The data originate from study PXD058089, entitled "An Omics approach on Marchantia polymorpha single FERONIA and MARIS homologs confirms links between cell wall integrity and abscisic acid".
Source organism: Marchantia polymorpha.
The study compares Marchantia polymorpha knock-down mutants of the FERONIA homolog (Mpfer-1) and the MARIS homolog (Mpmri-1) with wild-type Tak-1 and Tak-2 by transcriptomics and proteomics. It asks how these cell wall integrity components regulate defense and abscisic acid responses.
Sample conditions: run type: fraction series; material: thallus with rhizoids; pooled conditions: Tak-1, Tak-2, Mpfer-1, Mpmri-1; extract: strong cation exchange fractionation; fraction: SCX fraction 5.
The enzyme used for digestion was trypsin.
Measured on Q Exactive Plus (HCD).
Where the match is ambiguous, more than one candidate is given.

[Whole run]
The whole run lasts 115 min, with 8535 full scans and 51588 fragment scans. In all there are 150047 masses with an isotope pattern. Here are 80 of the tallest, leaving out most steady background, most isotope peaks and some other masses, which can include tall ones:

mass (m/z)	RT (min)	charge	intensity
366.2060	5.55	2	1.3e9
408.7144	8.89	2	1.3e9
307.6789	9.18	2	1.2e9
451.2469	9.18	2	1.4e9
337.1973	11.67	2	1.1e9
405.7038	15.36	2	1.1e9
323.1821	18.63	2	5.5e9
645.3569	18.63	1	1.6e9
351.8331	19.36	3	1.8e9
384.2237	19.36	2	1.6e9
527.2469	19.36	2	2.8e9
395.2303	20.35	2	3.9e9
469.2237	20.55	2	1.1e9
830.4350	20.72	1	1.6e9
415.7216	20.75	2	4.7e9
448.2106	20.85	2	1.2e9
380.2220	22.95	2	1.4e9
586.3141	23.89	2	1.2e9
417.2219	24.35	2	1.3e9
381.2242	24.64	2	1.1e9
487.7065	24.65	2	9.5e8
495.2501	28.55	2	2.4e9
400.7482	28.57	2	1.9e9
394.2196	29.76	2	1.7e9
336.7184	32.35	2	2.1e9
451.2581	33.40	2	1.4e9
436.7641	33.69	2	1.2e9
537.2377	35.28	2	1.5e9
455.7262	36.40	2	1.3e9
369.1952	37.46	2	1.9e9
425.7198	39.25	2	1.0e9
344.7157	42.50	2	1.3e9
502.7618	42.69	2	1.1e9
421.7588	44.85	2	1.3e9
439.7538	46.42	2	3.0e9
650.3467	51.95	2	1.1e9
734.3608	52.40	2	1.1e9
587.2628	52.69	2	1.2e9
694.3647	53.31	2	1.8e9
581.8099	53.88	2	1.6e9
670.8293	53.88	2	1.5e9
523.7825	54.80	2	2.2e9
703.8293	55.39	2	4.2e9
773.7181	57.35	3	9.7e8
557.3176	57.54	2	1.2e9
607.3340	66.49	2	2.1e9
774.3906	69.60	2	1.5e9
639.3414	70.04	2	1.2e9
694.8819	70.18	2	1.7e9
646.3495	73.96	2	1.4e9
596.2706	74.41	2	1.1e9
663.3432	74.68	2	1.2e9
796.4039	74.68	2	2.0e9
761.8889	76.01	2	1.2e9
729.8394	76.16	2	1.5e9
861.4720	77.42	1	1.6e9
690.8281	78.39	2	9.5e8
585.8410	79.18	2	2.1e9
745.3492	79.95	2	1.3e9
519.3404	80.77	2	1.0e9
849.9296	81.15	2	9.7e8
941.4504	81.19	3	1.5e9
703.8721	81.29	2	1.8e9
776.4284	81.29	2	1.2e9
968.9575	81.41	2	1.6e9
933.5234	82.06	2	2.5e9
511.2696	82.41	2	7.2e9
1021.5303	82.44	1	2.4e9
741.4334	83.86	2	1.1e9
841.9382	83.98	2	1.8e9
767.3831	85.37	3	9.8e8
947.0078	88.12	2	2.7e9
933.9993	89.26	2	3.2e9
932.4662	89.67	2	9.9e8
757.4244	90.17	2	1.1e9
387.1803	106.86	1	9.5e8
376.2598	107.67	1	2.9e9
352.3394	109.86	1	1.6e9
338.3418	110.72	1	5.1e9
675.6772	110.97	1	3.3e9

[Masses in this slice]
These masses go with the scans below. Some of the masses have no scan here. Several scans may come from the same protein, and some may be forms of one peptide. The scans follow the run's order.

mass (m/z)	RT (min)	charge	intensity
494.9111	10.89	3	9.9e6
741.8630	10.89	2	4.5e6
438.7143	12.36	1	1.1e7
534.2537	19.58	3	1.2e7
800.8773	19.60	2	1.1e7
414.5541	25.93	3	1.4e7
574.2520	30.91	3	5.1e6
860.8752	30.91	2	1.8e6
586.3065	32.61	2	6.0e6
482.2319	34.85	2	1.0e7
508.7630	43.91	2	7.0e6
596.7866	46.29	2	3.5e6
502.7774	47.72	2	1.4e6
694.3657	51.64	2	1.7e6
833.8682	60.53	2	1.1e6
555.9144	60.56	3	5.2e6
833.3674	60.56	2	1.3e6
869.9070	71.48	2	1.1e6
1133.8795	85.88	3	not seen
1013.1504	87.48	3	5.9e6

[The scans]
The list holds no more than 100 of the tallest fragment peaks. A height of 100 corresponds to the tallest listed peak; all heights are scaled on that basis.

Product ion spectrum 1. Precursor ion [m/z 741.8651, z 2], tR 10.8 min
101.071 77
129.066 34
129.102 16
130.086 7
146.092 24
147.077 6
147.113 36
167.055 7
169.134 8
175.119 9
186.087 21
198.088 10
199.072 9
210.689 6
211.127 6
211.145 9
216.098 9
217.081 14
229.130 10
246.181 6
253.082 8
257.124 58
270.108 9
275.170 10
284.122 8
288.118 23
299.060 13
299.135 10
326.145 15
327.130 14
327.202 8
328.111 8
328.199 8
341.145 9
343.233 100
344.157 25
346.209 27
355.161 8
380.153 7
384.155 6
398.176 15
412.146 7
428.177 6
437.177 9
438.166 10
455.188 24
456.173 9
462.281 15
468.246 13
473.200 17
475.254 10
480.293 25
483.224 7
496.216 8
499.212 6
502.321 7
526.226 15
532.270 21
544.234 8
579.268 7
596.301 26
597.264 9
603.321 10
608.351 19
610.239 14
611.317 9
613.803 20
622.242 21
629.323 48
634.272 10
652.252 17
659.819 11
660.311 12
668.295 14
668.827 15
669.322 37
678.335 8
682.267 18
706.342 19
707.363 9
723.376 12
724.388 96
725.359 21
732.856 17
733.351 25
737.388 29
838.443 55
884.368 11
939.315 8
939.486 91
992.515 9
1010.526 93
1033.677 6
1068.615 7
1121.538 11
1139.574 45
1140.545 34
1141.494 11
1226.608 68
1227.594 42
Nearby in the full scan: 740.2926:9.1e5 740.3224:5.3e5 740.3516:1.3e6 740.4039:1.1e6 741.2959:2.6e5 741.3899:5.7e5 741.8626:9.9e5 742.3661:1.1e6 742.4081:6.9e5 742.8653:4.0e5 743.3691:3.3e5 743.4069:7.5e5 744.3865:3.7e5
Proposed sequence: AGQSEATTEQHPVK
P(correct): 0.99
Ions assigned: 101.071 -> a2, 129.066 -> b2, 129.102 -> y1-H2O, 130.086 -> y1-NH3, 147.113 -> y1, 186.087 -> int. GQ, 198.088 -> int. QS-H2O, 199.072 -> int. SE-H2O, 216.098 -> int. QS, 217.081 -> int. SE, 229.130 -> a3, 246.181 -> y2, 257.124 -> b3, 270.108 -> int. SEA-H2O, 288.118 -> int. SEA, 326.145 -> b4-H2O, 327.130 -> b4-NH3, 343.233 -> y3, 344.157 -> b4, 455.188 -> b5-H2O, 456.173 -> b5-NH3, 462.281 -> y4-H2O, 473.200 -> b5, 480.293 -> y4, 496.216 -> int. TEQH, 526.226 -> b6-H2O, 544.234 -> b6, 608.351 -> y5, 613.803 -> y11++, 668.827 -> y12-H2O++, 669.322 -> y12-NH3++, 706.342 -> y13++, 732.856 -> precursor-H2O++, 733.351 -> precursor-NH3++, 737.388 -> y6, 838.443 -> y7, 939.486 -> y8, 992.515 -> y9-H2O, 1010.526 -> y9, 1139.574 -> y10, 1226.608 -> y11

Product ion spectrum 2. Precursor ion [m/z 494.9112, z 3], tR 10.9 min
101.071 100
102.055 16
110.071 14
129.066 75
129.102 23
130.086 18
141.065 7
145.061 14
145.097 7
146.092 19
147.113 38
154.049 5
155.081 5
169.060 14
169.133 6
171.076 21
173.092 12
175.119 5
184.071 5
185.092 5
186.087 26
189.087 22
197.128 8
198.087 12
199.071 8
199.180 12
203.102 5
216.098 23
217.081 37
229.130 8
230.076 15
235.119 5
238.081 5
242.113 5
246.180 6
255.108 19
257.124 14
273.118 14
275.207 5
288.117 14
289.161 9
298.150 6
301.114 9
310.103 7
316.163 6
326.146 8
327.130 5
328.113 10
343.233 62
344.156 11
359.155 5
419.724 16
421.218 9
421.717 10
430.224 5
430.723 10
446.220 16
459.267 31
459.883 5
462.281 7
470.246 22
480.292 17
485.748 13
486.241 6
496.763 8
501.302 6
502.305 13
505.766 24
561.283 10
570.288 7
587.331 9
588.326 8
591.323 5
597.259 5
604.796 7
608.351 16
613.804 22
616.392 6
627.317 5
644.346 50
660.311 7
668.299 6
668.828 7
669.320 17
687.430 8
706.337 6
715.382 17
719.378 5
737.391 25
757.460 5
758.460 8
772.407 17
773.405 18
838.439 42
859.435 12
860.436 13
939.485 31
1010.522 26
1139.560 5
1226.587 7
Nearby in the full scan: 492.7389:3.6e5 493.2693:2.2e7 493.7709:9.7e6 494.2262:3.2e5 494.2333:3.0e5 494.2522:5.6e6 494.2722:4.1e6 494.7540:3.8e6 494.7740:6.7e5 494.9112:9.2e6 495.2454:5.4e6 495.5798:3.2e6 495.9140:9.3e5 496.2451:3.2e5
Same neutral mass as scan 1, at another charge and at about the same time. Recurring here: scan 1's y6, y7, y8, y9, y10, y11, y11++ and y13++.
Proposed sequence: AGQSEATTEQHPVK
P(correct): 0.99
Ions assigned: 101.071 -> a2, 102.055 -> imm(E), 110.071 -> imm(H), 129.066 -> b2, 129.102 -> y1-H2O, 130.086 -> y1-NH3, 145.097 -> int. AT-CO, 147.113 -> y1, 155.081 -> int. AT-H2O, 169.133 -> int. PV-CO, 173.092 -> int. AT, 185.092 -> int. TT-H2O, 186.087 -> int. GQ, 189.087 -> int. SE-CO, 197.128 -> int. PV, 199.071 -> int. SE-H2O, 203.102 -> int. TT, 217.081 -> int. SE, 229.130 -> a3, 235.119 -> int. HP, 246.180 -> y2, 257.124 -> b3, 288.117 -> int. SEA, 316.163 -> a4, 326.146 -> b4-H2O, 327.130 -> b4-NH3, 343.233 -> y3, 344.156 -> b4, 359.155 -> int. TEQ, 419.724 -> y7++, 462.281 -> y4-H2O, 470.246 -> y8++, 480.292 -> y4, 496.763 -> y9-H2O++, 505.766 -> y9++, 561.283 -> y10-H2O++, 570.288 -> y10++, 591.323 -> y5-NH3, 604.796 -> y11-H2O++, 608.351 -> y5, 613.804 -> y11++, 668.828 -> y12-H2O++, 669.320 -> y12-NH3++, 706.337 -> y13++, 719.378 -> y6-H2O, 737.391 -> y6, 838.439 -> y7, 939.485 -> y8, 1010.522 -> y9, 1139.560 -> y10, 1226.587 -> y11
Apparently also in the isolation window: GASGAGQGLNR (2+, m/z 494.25): 175.119 -> y1, 216.098 -> b3, 273.118 -> b4, 289.161 -> y2, 459.267 -> y4, 644.346 -> y6, 715.382 -> y7, 772.407 -> y8, 859.435 -> y9

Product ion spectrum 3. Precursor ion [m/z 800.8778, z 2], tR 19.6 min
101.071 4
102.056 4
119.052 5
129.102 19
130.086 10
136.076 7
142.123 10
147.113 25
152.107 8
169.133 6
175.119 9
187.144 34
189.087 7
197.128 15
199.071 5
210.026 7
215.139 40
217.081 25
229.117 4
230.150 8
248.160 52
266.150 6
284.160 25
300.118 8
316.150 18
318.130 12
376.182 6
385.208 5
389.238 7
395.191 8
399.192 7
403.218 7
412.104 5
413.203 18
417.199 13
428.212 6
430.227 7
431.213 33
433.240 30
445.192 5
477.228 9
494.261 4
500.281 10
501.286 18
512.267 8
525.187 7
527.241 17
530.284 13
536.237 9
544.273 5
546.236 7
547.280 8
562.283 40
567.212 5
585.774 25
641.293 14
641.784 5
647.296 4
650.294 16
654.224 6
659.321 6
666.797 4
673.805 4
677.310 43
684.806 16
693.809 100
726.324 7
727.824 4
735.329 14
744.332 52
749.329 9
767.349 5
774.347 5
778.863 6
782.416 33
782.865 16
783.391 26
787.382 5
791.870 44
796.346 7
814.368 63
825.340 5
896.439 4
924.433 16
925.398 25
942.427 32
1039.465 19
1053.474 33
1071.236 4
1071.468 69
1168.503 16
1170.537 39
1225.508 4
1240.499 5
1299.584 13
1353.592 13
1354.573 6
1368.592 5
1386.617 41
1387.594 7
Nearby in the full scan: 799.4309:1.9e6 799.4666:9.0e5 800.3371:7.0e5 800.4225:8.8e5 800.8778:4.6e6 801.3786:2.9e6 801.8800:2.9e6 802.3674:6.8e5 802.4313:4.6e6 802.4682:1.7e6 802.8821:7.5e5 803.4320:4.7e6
Proposed sequence: LTSEVEQHDEGQTK
P(correct): 0.99
Ions assigned: 101.071 -> imm(Q), 102.056 -> imm(E), 129.102 -> y1-H2O, 130.086 -> y1-NH3, 147.113 -> y1, 187.144 -> a2, 189.087 -> int. TS, 197.128 -> b2-H2O, 199.071 -> int. SE-H2O, 215.139 -> b2, 217.081 -> int. SE, 229.117 -> int. EV, 230.150 -> y2-H2O, 248.160 -> y2, 284.160 -> b3-H2O, 300.118 -> int. TSE-H2O, 316.150 -> int. SEV, 318.130 -> int. TSE, 403.218 -> a4, 413.203 -> b4-H2O, 417.199 -> int. TSEV, 431.213 -> b4, 433.240 -> y4, 445.192 -> int. SEVE, 512.267 -> b5-H2O, 530.284 -> b5, 536.237 -> y9++, 544.273 -> y5-H2O, 562.283 -> y5, 585.774 -> y10++, 641.293 -> y11-H2O++, 641.784 -> y11-NH3++, 650.294 -> y11++, 659.321 -> b6, 677.310 -> y6, 684.806 -> y12-H2O++, 693.809 -> y12++, 727.824 -> b13++, 735.329 -> y13-H2O++, 744.332 -> y13++, 787.382 -> b7, 791.870 -> precursor-H2O++, 814.368 -> y7, 924.433 -> b8, 925.398 -> y8-NH3, 942.427 -> y8, 1039.465 -> b9, 1071.468 -> y9, 1168.503 -> b10, 1170.537 -> y10, 1299.584 -> y11, 1353.592 -> b12, 1368.592 -> y12-H2O, 1386.617 -> y12

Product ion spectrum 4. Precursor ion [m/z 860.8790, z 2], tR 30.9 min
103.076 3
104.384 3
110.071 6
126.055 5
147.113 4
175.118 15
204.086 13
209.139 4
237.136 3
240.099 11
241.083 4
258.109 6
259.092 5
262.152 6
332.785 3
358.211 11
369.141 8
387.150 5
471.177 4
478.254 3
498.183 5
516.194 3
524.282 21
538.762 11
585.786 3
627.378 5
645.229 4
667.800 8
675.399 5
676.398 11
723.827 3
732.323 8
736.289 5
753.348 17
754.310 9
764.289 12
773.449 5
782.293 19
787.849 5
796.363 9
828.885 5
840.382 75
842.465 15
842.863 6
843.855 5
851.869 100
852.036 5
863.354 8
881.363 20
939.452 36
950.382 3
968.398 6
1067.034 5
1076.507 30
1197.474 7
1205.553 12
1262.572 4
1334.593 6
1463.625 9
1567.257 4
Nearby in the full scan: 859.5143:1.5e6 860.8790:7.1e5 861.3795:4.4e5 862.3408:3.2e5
Proposed sequence: EQEEEHVSGGDYVSR
P(correct): 0.90
Ions assigned: 110.071 -> imm(H), 175.118 -> y1, 209.139 -> int. HV-CO, 237.136 -> int. HV, 240.099 -> b2-H2O, 241.083 -> b2-NH3, 258.109 -> b2, 259.092 -> int. EE, 262.152 -> y2, 369.141 -> b3-H2O, 387.150 -> b3, 498.183 -> b4-H2O, 516.194 -> b4, 524.282 -> y4, 538.762 -> y10++, 645.229 -> b5, 667.800 -> y12++, 732.323 -> y13++, 753.348 -> y7, 764.289 -> b6-H2O, 782.293 -> b6, 787.849 -> y14-NH3++, 840.382 -> y8, 851.869 -> precursor-H2O++, 863.354 -> b7-H2O, 881.363 -> b7, 939.452 -> y9, 950.382 -> b8-H2O, 968.398 -> b8, 1076.507 -> y10, 1197.474 -> b11, 1205.553 -> y11, 1334.593 -> y12, 1463.625 -> y13

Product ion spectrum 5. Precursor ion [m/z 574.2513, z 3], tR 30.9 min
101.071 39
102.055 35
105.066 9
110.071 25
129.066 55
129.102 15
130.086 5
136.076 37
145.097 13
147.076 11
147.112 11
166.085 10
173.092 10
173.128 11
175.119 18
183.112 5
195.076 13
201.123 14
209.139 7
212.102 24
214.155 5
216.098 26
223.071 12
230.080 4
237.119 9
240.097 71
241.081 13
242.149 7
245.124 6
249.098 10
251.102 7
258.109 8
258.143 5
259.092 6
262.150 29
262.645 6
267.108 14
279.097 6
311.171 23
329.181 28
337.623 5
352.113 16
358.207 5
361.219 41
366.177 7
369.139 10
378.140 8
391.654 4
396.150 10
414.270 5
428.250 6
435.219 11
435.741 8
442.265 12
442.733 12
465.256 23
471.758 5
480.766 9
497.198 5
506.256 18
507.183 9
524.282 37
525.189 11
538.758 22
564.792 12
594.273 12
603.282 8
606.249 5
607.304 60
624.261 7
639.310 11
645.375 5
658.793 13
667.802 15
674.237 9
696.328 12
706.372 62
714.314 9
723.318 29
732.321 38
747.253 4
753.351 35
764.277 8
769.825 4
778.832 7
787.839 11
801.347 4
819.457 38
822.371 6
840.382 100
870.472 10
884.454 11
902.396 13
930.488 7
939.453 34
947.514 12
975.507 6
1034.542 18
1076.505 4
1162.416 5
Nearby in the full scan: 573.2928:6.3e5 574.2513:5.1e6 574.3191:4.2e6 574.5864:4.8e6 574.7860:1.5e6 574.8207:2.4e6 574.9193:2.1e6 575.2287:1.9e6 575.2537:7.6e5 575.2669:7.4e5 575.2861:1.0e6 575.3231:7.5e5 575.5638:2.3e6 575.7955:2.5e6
Same neutral mass as scan 4, at another charge and at about the same time. Shared peaks include scan 4's y4, y7, y8, y9, y10, y10++, y12++ and y13++.
Proposed sequence: EQEEEHVSGGDYVSR
P(correct): 0.99
Ions assigned: 101.071 -> imm(Q), 102.055 -> a1, 110.071 -> imm(H), 136.076 -> imm(Y), 175.119 -> y1, 240.097 -> b2-H2O, 241.081 -> b2-NH3, 245.124 -> y2-NH3, 249.098 -> int. EH-H2O, 251.102 -> int. DY-CO, 258.109 -> b2, 259.092 -> int. EE, 262.150 -> y2, 262.645 -> y4++, 267.108 -> int. EH, 279.097 -> int. DY, 361.219 -> y3, 366.177 -> int. EHV, 369.139 -> b3-H2O, 378.140 -> int. EEH-H2O, 391.654 -> b6++, 396.150 -> int. EEH, 524.282 -> y4, 525.189 -> int. EEEH, 538.758 -> y10++, 594.273 -> y11-H2O++, 603.282 -> y11++, 639.310 -> y5, 658.793 -> y12-H2O++, 667.802 -> y12++, 696.328 -> y6, 723.318 -> y13-H2O++, 732.321 -> y13++, 753.351 -> y7, 764.277 -> b6-H2O, 787.839 -> y14-NH3++, 822.371 -> y8-H2O, 840.382 -> y8, 939.453 -> y9, 1076.505 -> y10

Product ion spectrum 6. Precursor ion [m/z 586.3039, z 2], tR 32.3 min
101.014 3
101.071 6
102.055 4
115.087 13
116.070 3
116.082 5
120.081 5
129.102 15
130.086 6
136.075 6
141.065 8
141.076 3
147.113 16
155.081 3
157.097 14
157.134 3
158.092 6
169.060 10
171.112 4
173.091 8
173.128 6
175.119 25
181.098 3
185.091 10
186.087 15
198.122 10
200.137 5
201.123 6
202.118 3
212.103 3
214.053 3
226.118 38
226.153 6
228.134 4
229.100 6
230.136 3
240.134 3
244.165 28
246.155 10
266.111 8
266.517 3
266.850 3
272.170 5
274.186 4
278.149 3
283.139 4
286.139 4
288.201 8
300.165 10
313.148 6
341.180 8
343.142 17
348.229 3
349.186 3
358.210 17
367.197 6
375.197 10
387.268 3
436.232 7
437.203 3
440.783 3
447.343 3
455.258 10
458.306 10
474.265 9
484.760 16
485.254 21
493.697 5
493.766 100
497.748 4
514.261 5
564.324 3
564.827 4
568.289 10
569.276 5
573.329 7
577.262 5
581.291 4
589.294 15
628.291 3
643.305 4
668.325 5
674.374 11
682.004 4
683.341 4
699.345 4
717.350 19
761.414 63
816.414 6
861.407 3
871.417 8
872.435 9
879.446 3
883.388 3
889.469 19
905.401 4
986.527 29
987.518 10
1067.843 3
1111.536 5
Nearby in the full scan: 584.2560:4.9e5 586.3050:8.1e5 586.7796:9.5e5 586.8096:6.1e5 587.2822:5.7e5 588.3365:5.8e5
Proposed sequence: ANPQSTDAVLR
P(correct): 0.90
Ions assigned: 101.071 -> imm(Q), 158.092 -> a2, 169.060 -> b2-NH3, 171.112 -> int. AV, 175.119 -> y1, 186.087 -> b2, 198.122 -> int. PQ-CO, 212.103 -> int. NP, 226.118 -> int. PQ, 266.111 -> b3-NH3, 283.139 -> b3, 286.139 -> int. DAV, 288.201 -> y2, 313.148 -> int. PQS, 387.268 -> y3, 436.232 -> y8-H2O++, 458.306 -> y4, 484.760 -> y9-H2O++, 485.254 -> y9-NH3++, 493.766 -> y9++, 573.329 -> y5, 674.374 -> y6, 761.414 -> y7, 872.435 -> y8-NH3, 889.469 -> y8, 986.527 -> y9

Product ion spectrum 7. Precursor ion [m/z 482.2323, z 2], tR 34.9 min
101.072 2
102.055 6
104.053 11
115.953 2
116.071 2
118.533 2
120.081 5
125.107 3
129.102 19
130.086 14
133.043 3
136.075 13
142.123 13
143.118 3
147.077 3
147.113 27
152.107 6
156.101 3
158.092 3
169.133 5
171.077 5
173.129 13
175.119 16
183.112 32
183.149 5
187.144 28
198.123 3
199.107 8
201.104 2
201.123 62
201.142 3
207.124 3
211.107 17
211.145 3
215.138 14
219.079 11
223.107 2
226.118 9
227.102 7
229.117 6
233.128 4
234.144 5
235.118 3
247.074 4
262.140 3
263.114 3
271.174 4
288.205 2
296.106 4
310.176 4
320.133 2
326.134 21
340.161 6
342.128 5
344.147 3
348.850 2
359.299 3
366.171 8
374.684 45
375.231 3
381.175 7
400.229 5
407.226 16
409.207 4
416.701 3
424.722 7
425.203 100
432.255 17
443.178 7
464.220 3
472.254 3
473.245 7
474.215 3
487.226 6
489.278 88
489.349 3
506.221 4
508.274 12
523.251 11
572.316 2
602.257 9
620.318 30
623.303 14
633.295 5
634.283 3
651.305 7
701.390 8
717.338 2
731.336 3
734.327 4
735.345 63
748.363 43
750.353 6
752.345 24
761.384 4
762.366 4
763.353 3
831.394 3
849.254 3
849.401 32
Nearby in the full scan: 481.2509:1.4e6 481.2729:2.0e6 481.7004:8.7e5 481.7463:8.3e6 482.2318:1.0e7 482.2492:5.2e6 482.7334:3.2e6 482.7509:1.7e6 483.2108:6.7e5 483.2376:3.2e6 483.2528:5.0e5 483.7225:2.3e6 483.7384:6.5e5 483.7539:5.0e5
Proposed sequence: EVDMGGSIR
P(correct): 0.99
Ions assigned: 102.055 -> a1, 104.053 -> imm(M), 158.092 -> y1-NH3, 175.119 -> y1, 201.123 -> a2, 211.107 -> b2-H2O, 229.117 -> b2, 271.174 -> y2-NH3, 288.205 -> y2, 326.134 -> b3-H2O, 344.147 -> b3, 375.231 -> y3, 432.255 -> y4, 472.254 -> y5-NH3, 489.278 -> y5, 620.318 -> y6, 717.338 -> y7-H2O, 735.345 -> y7
Apparently also in the isolation window: LPEDTPYK (2+, m/z 481.74): 147.113 -> y1, 211.145 -> b2, 310.176 -> y2, 407.226 -> y3, 508.274 -> y4, 623.303 -> y5, 752.345 -> y6, 849.401 -> y7

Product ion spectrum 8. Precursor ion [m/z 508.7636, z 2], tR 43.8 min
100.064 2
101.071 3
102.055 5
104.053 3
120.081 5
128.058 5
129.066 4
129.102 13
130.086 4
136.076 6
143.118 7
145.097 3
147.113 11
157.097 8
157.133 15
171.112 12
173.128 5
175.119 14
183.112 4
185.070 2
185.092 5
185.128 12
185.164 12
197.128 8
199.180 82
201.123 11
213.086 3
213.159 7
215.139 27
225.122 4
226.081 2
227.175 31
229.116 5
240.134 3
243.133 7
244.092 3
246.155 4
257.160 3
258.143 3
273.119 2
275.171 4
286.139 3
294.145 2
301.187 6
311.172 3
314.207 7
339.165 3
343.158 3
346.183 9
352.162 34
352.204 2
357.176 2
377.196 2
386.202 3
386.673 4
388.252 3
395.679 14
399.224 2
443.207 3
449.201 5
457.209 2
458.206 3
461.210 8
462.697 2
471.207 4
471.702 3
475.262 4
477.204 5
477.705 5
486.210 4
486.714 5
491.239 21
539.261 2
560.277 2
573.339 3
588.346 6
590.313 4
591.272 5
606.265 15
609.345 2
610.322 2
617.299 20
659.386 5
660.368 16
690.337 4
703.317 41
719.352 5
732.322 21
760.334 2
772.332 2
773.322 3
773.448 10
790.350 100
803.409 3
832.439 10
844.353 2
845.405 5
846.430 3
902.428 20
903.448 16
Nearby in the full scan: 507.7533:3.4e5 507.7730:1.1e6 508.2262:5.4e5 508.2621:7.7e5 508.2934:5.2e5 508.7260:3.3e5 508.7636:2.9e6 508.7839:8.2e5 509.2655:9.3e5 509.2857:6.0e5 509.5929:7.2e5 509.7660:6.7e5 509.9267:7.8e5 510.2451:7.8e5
Proposed sequence: LISPDNMAR
P(correct): 0.99
Ions assigned: 104.053 -> imm(M), 157.097 -> int. SP-CO, 173.128 -> int. IS-CO, 175.119 -> y1, 183.112 -> int. IS-H2O, 185.092 -> int. SP, 199.180 -> a2, 201.123 -> int. IS, 213.086 -> int. PD, 227.175 -> b2, 246.155 -> y2, 314.207 -> b3, 343.158 -> y6-H2O++, 352.162 -> y6++, 377.196 -> y3, 386.673 -> y7-H2O++, 395.679 -> y7++, 491.239 -> y4, 606.265 -> y5, 703.317 -> y6, 772.332 -> y7-H2O, 773.322 -> y7-NH3, 790.350 -> y7

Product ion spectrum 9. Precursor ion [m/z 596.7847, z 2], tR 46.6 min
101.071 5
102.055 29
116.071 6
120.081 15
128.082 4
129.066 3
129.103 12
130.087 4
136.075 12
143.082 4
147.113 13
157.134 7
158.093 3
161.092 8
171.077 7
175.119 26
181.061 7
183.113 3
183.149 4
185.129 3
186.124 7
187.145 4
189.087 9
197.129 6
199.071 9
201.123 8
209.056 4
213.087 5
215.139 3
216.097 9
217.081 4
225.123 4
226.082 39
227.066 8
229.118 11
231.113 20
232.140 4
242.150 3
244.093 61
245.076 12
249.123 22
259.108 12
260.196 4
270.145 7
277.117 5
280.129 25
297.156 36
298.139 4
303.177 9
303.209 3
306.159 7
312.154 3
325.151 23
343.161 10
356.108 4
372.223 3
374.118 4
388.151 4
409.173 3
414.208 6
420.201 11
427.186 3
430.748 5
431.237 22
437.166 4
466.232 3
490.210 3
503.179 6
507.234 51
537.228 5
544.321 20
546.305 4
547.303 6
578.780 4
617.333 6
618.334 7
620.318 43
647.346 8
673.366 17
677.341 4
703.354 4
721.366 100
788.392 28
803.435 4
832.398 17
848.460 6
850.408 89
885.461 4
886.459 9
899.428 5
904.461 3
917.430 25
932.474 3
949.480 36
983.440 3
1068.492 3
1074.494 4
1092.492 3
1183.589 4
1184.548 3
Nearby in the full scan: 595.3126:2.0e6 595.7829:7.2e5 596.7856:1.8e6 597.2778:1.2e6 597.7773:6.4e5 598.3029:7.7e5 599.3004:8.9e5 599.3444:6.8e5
Proposed sequence: ENVETLSNMR
P(correct): 0.99
Ions assigned: 102.055 -> a1, 158.093 -> y1-NH3, 175.119 -> y1, 183.113 -> int. LS-H2O, 187.145 -> int. TL-CO, 197.129 -> int. TL-H2O, 201.123 -> int. LS, 215.139 -> int. TL, 216.097 -> a2, 226.082 -> b2-H2O, 227.066 -> b2-NH3, 229.118 -> int. VE, 244.093 -> b2, 306.159 -> y2, 325.151 -> b3-H2O, 343.161 -> b3, 420.201 -> y3, 466.232 -> y8-H2O++, 490.210 -> y4-NH3, 507.234 -> y4, 620.318 -> y5, 703.354 -> y6-H2O, 721.366 -> y6, 832.398 -> y7-H2O, 850.408 -> y7, 949.480 -> y8

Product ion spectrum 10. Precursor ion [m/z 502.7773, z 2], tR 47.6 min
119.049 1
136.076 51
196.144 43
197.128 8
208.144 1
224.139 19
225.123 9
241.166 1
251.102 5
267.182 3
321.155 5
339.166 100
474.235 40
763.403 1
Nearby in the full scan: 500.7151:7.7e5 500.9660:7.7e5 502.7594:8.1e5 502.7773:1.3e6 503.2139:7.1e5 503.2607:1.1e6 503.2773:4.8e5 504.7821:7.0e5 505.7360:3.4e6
Proposed sequence: LQTALEMAK
P(correct): 0.60
Ions assigned: 224.139 -> b2-H2O, 225.123 -> b2-NH3, 763.403 -> y7

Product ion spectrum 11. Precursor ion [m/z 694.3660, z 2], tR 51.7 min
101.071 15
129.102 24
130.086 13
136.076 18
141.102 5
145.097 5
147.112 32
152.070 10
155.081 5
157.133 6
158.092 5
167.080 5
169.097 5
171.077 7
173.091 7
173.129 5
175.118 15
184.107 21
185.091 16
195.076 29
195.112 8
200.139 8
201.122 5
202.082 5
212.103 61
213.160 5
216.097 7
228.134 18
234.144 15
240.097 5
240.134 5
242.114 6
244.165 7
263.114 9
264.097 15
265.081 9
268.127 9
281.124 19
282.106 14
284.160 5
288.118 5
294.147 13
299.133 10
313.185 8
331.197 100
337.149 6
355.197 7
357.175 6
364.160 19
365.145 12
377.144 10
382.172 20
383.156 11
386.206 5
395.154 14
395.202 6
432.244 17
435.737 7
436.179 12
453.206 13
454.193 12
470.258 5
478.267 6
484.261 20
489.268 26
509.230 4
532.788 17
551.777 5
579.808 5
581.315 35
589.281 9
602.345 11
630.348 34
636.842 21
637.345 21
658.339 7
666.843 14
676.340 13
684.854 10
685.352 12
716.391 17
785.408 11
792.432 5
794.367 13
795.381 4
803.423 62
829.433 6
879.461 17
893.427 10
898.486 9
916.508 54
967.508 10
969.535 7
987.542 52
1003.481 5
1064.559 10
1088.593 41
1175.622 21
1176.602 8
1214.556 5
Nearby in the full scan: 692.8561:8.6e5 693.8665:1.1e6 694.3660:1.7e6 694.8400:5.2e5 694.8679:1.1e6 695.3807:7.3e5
Proposed sequence: NPSTALSNLGTPSK picked at isotope +1
P(correct): 0.99
Ions assigned: 129.102 -> y1-H2O, 130.086 -> y1-NH3, 145.097 -> int. TA-CO, 147.112 -> y1, 155.081 -> int. TA-H2O, 167.080 -> int. PS-H2O, 173.091 -> int. TA, 173.129 -> int. LS-CO, 184.107 -> a2, 185.091 -> int. PS, 195.076 -> b2-NH3, 200.139 -> int. NL-CO, 201.122 -> int. LS, 202.082 -> int. SN, 212.103 -> b2, 228.134 -> int. NL, 234.144 -> y2, 281.124 -> b3-H2O, 282.106 -> b3-NH3, 299.133 -> b3, 313.185 -> y3-H2O, 331.197 -> y3, 357.175 -> int. PSTA, 382.172 -> b4-H2O, 383.156 -> b4-NH3, 386.206 -> int. ALSN, 432.244 -> y4, 453.206 -> b5-H2O, 454.193 -> b5-NH3, 470.258 -> int. PSTAL, 489.268 -> y5, 602.345 -> y6, 636.842 -> y13++, 637.345 -> y13++ 13C, 684.854 -> precursor-H2O++, 685.352 -> precursor-NH3++, 716.391 -> y7, 785.408 -> y8-H2O, 803.423 -> y8, 916.508 -> y9, 969.535 -> y10-H2O, 987.542 -> y10, 1088.593 -> y11, 1175.622 -> y12

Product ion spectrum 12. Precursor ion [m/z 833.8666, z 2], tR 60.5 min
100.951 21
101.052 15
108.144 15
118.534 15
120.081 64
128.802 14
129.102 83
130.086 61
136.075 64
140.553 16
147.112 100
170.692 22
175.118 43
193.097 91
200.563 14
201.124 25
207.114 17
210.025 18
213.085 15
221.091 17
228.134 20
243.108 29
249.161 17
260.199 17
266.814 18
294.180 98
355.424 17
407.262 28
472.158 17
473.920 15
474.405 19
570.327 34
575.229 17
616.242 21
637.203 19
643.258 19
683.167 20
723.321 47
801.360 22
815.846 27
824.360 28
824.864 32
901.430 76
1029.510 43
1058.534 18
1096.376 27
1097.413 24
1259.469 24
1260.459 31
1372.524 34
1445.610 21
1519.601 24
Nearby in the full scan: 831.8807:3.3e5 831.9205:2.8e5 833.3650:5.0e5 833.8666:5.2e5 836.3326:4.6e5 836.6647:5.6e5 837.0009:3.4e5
Proposed sequence: GYGDDEKSEDYLFK picked at isotope +1
P(correct): 0.99
Ions assigned: 120.081 -> imm(F), 129.102 -> y1-H2O, 130.086 -> y1-NH3, 136.075 -> imm(Y), 147.112 -> y1, 193.097 -> a2, 221.091 -> b2, 294.180 -> y2, 407.262 -> y3, 570.327 -> y4, 637.203 -> b6, 723.321 -> y12++, 824.360 -> precursor-H2O++, 824.864 -> precursor-NH3++, 901.430 -> y7, 1029.510 -> y8, 1259.469 -> b11, 1519.601 -> b13

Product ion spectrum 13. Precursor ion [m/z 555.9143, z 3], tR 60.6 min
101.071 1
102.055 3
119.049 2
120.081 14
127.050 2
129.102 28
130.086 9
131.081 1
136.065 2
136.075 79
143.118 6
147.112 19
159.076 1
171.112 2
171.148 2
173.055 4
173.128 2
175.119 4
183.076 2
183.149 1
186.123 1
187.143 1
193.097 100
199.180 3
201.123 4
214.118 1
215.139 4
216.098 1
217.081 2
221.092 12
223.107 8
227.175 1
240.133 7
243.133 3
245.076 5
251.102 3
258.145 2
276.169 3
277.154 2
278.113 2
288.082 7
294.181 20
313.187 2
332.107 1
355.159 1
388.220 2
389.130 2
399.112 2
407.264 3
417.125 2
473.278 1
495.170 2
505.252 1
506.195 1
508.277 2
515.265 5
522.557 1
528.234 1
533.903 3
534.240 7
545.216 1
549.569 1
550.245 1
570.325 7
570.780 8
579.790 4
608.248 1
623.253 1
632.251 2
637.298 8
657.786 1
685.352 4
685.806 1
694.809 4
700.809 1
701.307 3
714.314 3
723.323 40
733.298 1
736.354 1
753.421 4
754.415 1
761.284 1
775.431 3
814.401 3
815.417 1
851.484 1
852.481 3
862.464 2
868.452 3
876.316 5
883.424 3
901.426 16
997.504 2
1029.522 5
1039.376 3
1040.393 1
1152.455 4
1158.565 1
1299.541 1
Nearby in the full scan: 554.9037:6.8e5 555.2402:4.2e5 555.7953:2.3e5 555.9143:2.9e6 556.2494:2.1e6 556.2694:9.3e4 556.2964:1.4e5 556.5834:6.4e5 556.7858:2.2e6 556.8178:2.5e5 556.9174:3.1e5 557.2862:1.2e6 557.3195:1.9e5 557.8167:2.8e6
Proposed sequence: GYGDDEKSEDYLFK
P(correct): 0.99
Ions assigned: 102.055 -> imm(E), 120.081 -> imm(F), 129.102 -> y1-H2O, 130.086 -> y1-NH3, 136.075 -> imm(Y), 147.112 -> y1, 173.055 -> int. GD, 193.097 -> a2, 217.081 -> int. SE, 221.092 -> b2, 240.133 -> int. EK-H2O, 245.076 -> int. DE, 258.145 -> int. EK, 276.169 -> y2-H2O, 277.154 -> y2-NH3, 278.113 -> b3, 288.082 -> int. GDD, 294.181 -> y2, 332.107 -> int. SED, 407.264 -> y3, 417.125 -> int. GDDE, 495.170 -> int. SEDY, 515.265 -> y8++, 570.325 -> y4, 570.780 -> y9-H2O++, 579.790 -> y9++, 637.298 -> y10++, 685.352 -> y5, 685.806 -> y11-H2O++, 694.809 -> y11++, 714.314 -> y12-H2O++, 723.323 -> y12++, 814.401 -> y6, 883.424 -> y7-H2O, 901.426 -> y7, 1029.522 -> y8, 1158.565 -> y9

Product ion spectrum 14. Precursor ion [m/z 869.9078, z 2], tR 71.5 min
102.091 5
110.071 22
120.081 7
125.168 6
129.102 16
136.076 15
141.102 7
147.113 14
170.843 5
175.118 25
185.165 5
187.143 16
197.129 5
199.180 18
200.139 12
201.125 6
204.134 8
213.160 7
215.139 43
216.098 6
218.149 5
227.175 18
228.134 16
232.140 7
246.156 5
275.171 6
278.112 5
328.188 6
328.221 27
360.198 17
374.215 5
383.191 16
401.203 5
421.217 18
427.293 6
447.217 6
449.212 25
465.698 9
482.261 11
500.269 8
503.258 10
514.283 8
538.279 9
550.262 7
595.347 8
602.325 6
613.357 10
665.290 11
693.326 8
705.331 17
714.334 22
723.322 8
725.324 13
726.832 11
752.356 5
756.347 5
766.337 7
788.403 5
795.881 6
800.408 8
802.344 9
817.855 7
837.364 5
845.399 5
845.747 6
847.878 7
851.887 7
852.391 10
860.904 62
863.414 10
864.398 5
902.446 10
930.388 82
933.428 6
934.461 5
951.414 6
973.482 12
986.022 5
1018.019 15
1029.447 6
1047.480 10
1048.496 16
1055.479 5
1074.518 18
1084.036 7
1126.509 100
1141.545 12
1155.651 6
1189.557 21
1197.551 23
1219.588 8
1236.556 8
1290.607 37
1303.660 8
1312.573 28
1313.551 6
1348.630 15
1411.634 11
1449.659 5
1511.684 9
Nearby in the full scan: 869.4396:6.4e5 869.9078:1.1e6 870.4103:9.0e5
Proposed sequence: (pyro)-QSLHTDTANWVEQAR
P(correct): 0.99
Ions assigned: 110.071 -> imm(H), 175.118 -> y1, 246.156 -> y2, 374.215 -> y3, 421.217 -> a4, 449.212 -> b4, 503.258 -> y4, 550.262 -> b5, 602.325 -> y5, 665.290 -> b6, 705.331 -> y12-H2O++, 714.334 -> y12++, 766.337 -> b7, 788.403 -> y6, 837.364 -> b8, 860.904 -> precursor-H2O++, 902.446 -> y7, 951.414 -> b9, 973.482 -> y8, 1074.518 -> y9, 1189.557 -> y10, 1236.556 -> b11, 1290.607 -> y11
Apparently also in the isolation window: TLIVDAPVPGGDEDGQR (2+, m/z 869.93): 215.139 -> b2, 328.221 -> b3, 360.198 -> y3, 427.293 -> b4, 613.357 -> b6, 930.388 -> y9, 1126.509 -> y11, 1197.551 -> y12, 1312.573 -> y13, 1411.634 -> y14

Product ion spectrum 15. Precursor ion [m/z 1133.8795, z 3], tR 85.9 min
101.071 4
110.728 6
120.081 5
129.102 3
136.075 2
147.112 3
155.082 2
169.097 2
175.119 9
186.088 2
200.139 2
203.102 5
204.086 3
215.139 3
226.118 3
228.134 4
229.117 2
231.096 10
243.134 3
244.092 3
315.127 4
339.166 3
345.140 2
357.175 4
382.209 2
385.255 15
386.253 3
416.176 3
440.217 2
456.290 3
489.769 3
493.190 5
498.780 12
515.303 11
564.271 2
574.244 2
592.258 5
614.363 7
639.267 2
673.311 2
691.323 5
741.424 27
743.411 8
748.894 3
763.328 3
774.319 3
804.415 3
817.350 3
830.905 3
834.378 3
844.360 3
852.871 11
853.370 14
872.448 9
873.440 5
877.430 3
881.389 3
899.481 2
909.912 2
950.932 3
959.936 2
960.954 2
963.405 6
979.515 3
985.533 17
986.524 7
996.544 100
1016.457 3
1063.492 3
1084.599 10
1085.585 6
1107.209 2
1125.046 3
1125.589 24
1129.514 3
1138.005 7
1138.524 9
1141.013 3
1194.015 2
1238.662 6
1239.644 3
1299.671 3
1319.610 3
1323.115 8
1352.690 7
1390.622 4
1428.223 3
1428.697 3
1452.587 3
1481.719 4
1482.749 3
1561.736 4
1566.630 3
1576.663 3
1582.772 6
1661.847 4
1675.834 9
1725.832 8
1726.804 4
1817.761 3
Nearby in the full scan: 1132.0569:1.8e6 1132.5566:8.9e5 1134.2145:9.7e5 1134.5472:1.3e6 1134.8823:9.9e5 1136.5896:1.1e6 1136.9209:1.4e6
Proposed sequence: DKGDVTM(ox)AEGEQLENALTENLEPGTPSTAPIR
P(correct): 0.99
Ions assigned: 101.071 -> imm(Q), 155.082 -> int. PG, 169.097 -> int. AP, 175.119 -> y1, 186.088 -> int. NA, 200.139 -> int. NL-CO, 203.102 -> int. TE-CO, 215.139 -> int. LT, 226.118 -> b2-H2O, 228.134 -> int. NL, 231.096 -> int. TE, 243.134 -> int. LE, 244.092 -> int. EN, 315.127 -> int. GEQ, 339.166 -> int. LEN-H2O, 345.140 -> int. TEN, 357.175 -> int. LEN, 385.255 -> y3, 416.176 -> b4, 456.290 -> y4, 489.769 -> y10-H2O++, 498.780 -> y10++, 639.267 -> b12++, 741.424 -> y7, 763.328 -> b7, 817.350 -> b15++, 844.360 -> b16-NH3++, 852.871 -> b16++, 853.370 -> b16++ 13C, 899.481 -> y9, 950.932 -> b18-H2O++, 959.936 -> b18++, 963.405 -> b9, 979.515 -> y10-NH3, 996.544 -> y10, 1125.589 -> y11, 1129.514 -> b21-NH3++, 1194.015 -> b22-NH3++, 1238.662 -> y12, 1390.622 -> b13

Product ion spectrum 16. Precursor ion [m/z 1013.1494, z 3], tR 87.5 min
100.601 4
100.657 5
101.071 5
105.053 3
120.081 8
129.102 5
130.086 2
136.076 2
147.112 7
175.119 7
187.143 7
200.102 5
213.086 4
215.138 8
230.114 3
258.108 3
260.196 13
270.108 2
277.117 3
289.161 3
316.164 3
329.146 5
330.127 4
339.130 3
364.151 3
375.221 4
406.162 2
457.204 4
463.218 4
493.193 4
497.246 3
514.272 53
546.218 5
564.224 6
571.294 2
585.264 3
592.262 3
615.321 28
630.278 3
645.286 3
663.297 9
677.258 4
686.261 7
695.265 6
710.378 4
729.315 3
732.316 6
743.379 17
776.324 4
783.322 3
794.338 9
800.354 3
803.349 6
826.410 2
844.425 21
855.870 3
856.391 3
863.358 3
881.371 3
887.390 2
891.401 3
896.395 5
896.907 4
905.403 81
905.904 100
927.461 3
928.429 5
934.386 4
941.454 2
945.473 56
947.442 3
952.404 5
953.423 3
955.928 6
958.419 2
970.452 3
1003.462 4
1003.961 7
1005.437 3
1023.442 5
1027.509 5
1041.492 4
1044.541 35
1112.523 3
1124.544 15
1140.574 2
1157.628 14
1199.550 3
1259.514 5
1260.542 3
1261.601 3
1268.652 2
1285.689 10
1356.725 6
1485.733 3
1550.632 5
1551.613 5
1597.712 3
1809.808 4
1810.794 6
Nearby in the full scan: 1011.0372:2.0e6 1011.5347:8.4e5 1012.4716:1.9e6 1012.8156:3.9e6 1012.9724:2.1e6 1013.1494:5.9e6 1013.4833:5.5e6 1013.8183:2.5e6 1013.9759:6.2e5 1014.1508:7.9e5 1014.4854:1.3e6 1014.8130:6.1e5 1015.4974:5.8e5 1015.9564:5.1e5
Proposed sequence: VSFEEAMSAANSAQQEAQLVTTQTPQNR picked at isotope +1
P(correct): 0.95
Ions assigned: 101.071 -> imm(Q), 120.081 -> imm(F), 175.119 -> y1, 200.102 -> int. AQ, 230.114 -> int. TQ, 258.108 -> int. QE, 277.117 -> int. FE, 289.161 -> y2, 316.164 -> b3-H2O, 329.146 -> int. QEA, 330.127 -> int. EEA, 364.151 -> int. SFE, 406.162 -> int. FEE, 457.204 -> int. AQQE, 463.218 -> b4, 493.193 -> int. SFEE, 497.246 -> y4-NH3, 514.272 -> y4, 592.262 -> b5, 615.321 -> y5, 645.286 -> b6-H2O, 663.297 -> b6, 743.379 -> y6, 776.324 -> b7-H2O, 794.338 -> b7, 826.410 -> y7-H2O, 844.425 -> y7, 863.358 -> b8-H2O, 881.371 -> b8, 927.461 -> y8-H2O, 945.473 -> y8, 952.404 -> b9, 1005.437 -> b10-H2O, 1023.442 -> b10, 1027.509 -> y9-NH3, 1044.541 -> y9, 1157.628 -> y10, 1268.652 -> y11-NH3, 1285.689 -> y11, 1356.725 -> y12

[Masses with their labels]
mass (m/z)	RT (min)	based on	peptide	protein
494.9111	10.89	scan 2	AGQSEATTEQHPVK	QLQ domain-containing protein (A0AAF6BMA9)
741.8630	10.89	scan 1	AGQSEATTEQHPVK	QLQ domain-containing protein (A0AAF6BMA9)
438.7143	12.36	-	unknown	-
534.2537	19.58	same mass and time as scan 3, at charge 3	LTSEVEQHDEGQTK	Uncharacterized protein (A0A176WRB7)
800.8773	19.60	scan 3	LTSEVEQHDEGQTK	Uncharacterized protein (A0A176WRB7)
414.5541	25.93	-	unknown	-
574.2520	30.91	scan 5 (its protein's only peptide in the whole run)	EQEEEHVSGGDYVSR	U3 small nucleolar RNA-associated protein 18 homolog (A0A176WNC4) (rests on one peptide)
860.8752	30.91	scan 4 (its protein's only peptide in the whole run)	EQEEEHVSGGDYVSR	U3 small nucleolar RNA-associated protein 18 homolog (A0A176WNC4) (rests on one peptide)
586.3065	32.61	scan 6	ANPQSTDAVLR	QLQ domain-containing protein (A0AAF6BMA9)
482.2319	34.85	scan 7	EVDMGGSIR	Uncharacterized protein (A0A176WRB7)
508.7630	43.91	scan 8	LISPDNMAR	QLQ domain-containing protein (A0AAF6BMA9)
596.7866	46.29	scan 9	ENVETLSNMR	QLQ domain-containing protein (A0AAF6BMA9)
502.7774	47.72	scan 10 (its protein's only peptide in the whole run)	LQTALEMAK (uncertain)	Uncharacterized protein (A0A176VX34), if the peptide is right (rests on one peptide)
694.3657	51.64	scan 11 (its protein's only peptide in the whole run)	NPSTALSNLGTPSK picked at isotope +1	Uncharacterized protein (A0A176VX34) (rests on one peptide)
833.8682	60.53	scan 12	GYGDDEKSEDYLFK picked at isotope +1	Uncharacterized protein (A0A176WRB7)
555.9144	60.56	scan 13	GYGDDEKSEDYLFK	Uncharacterized protein (A0A176WRB7)
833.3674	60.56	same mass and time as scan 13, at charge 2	GYGDDEKSEDYLFK	Uncharacterized protein (A0A176WRB7)
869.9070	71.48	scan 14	(pyro)-QSLHTDTANWVEQAR	QLQ domain-containing protein (A0AAF6BMA9)
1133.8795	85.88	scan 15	DKGDVTM(ox)AEGEQLENALTENLEPGTPSTAPIR	a variant or close relative of QLQ domain-containing protein (A0AAF6BMA9)
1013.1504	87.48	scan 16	VSFEEAMSAANSAQQEAQLVTTQTPQNR picked at isotope +1	QLQ domain-containing protein (A0AAF6BMA9)

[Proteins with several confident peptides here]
- Scans 1, 2, 6, 8, 9, 14, 15 and 16: 7 peptides of QLQ domain-containing protein (Mp_6g01160, A0AAF6BMA9) or of its close relatives.
- Scans 3, 7, 12 and 13: 3 peptides of Uncharacterized protein (AXG93_1154s1320, A0A176WRB7). These scans cover residues 2-15 and 191-213 of its 218 residues.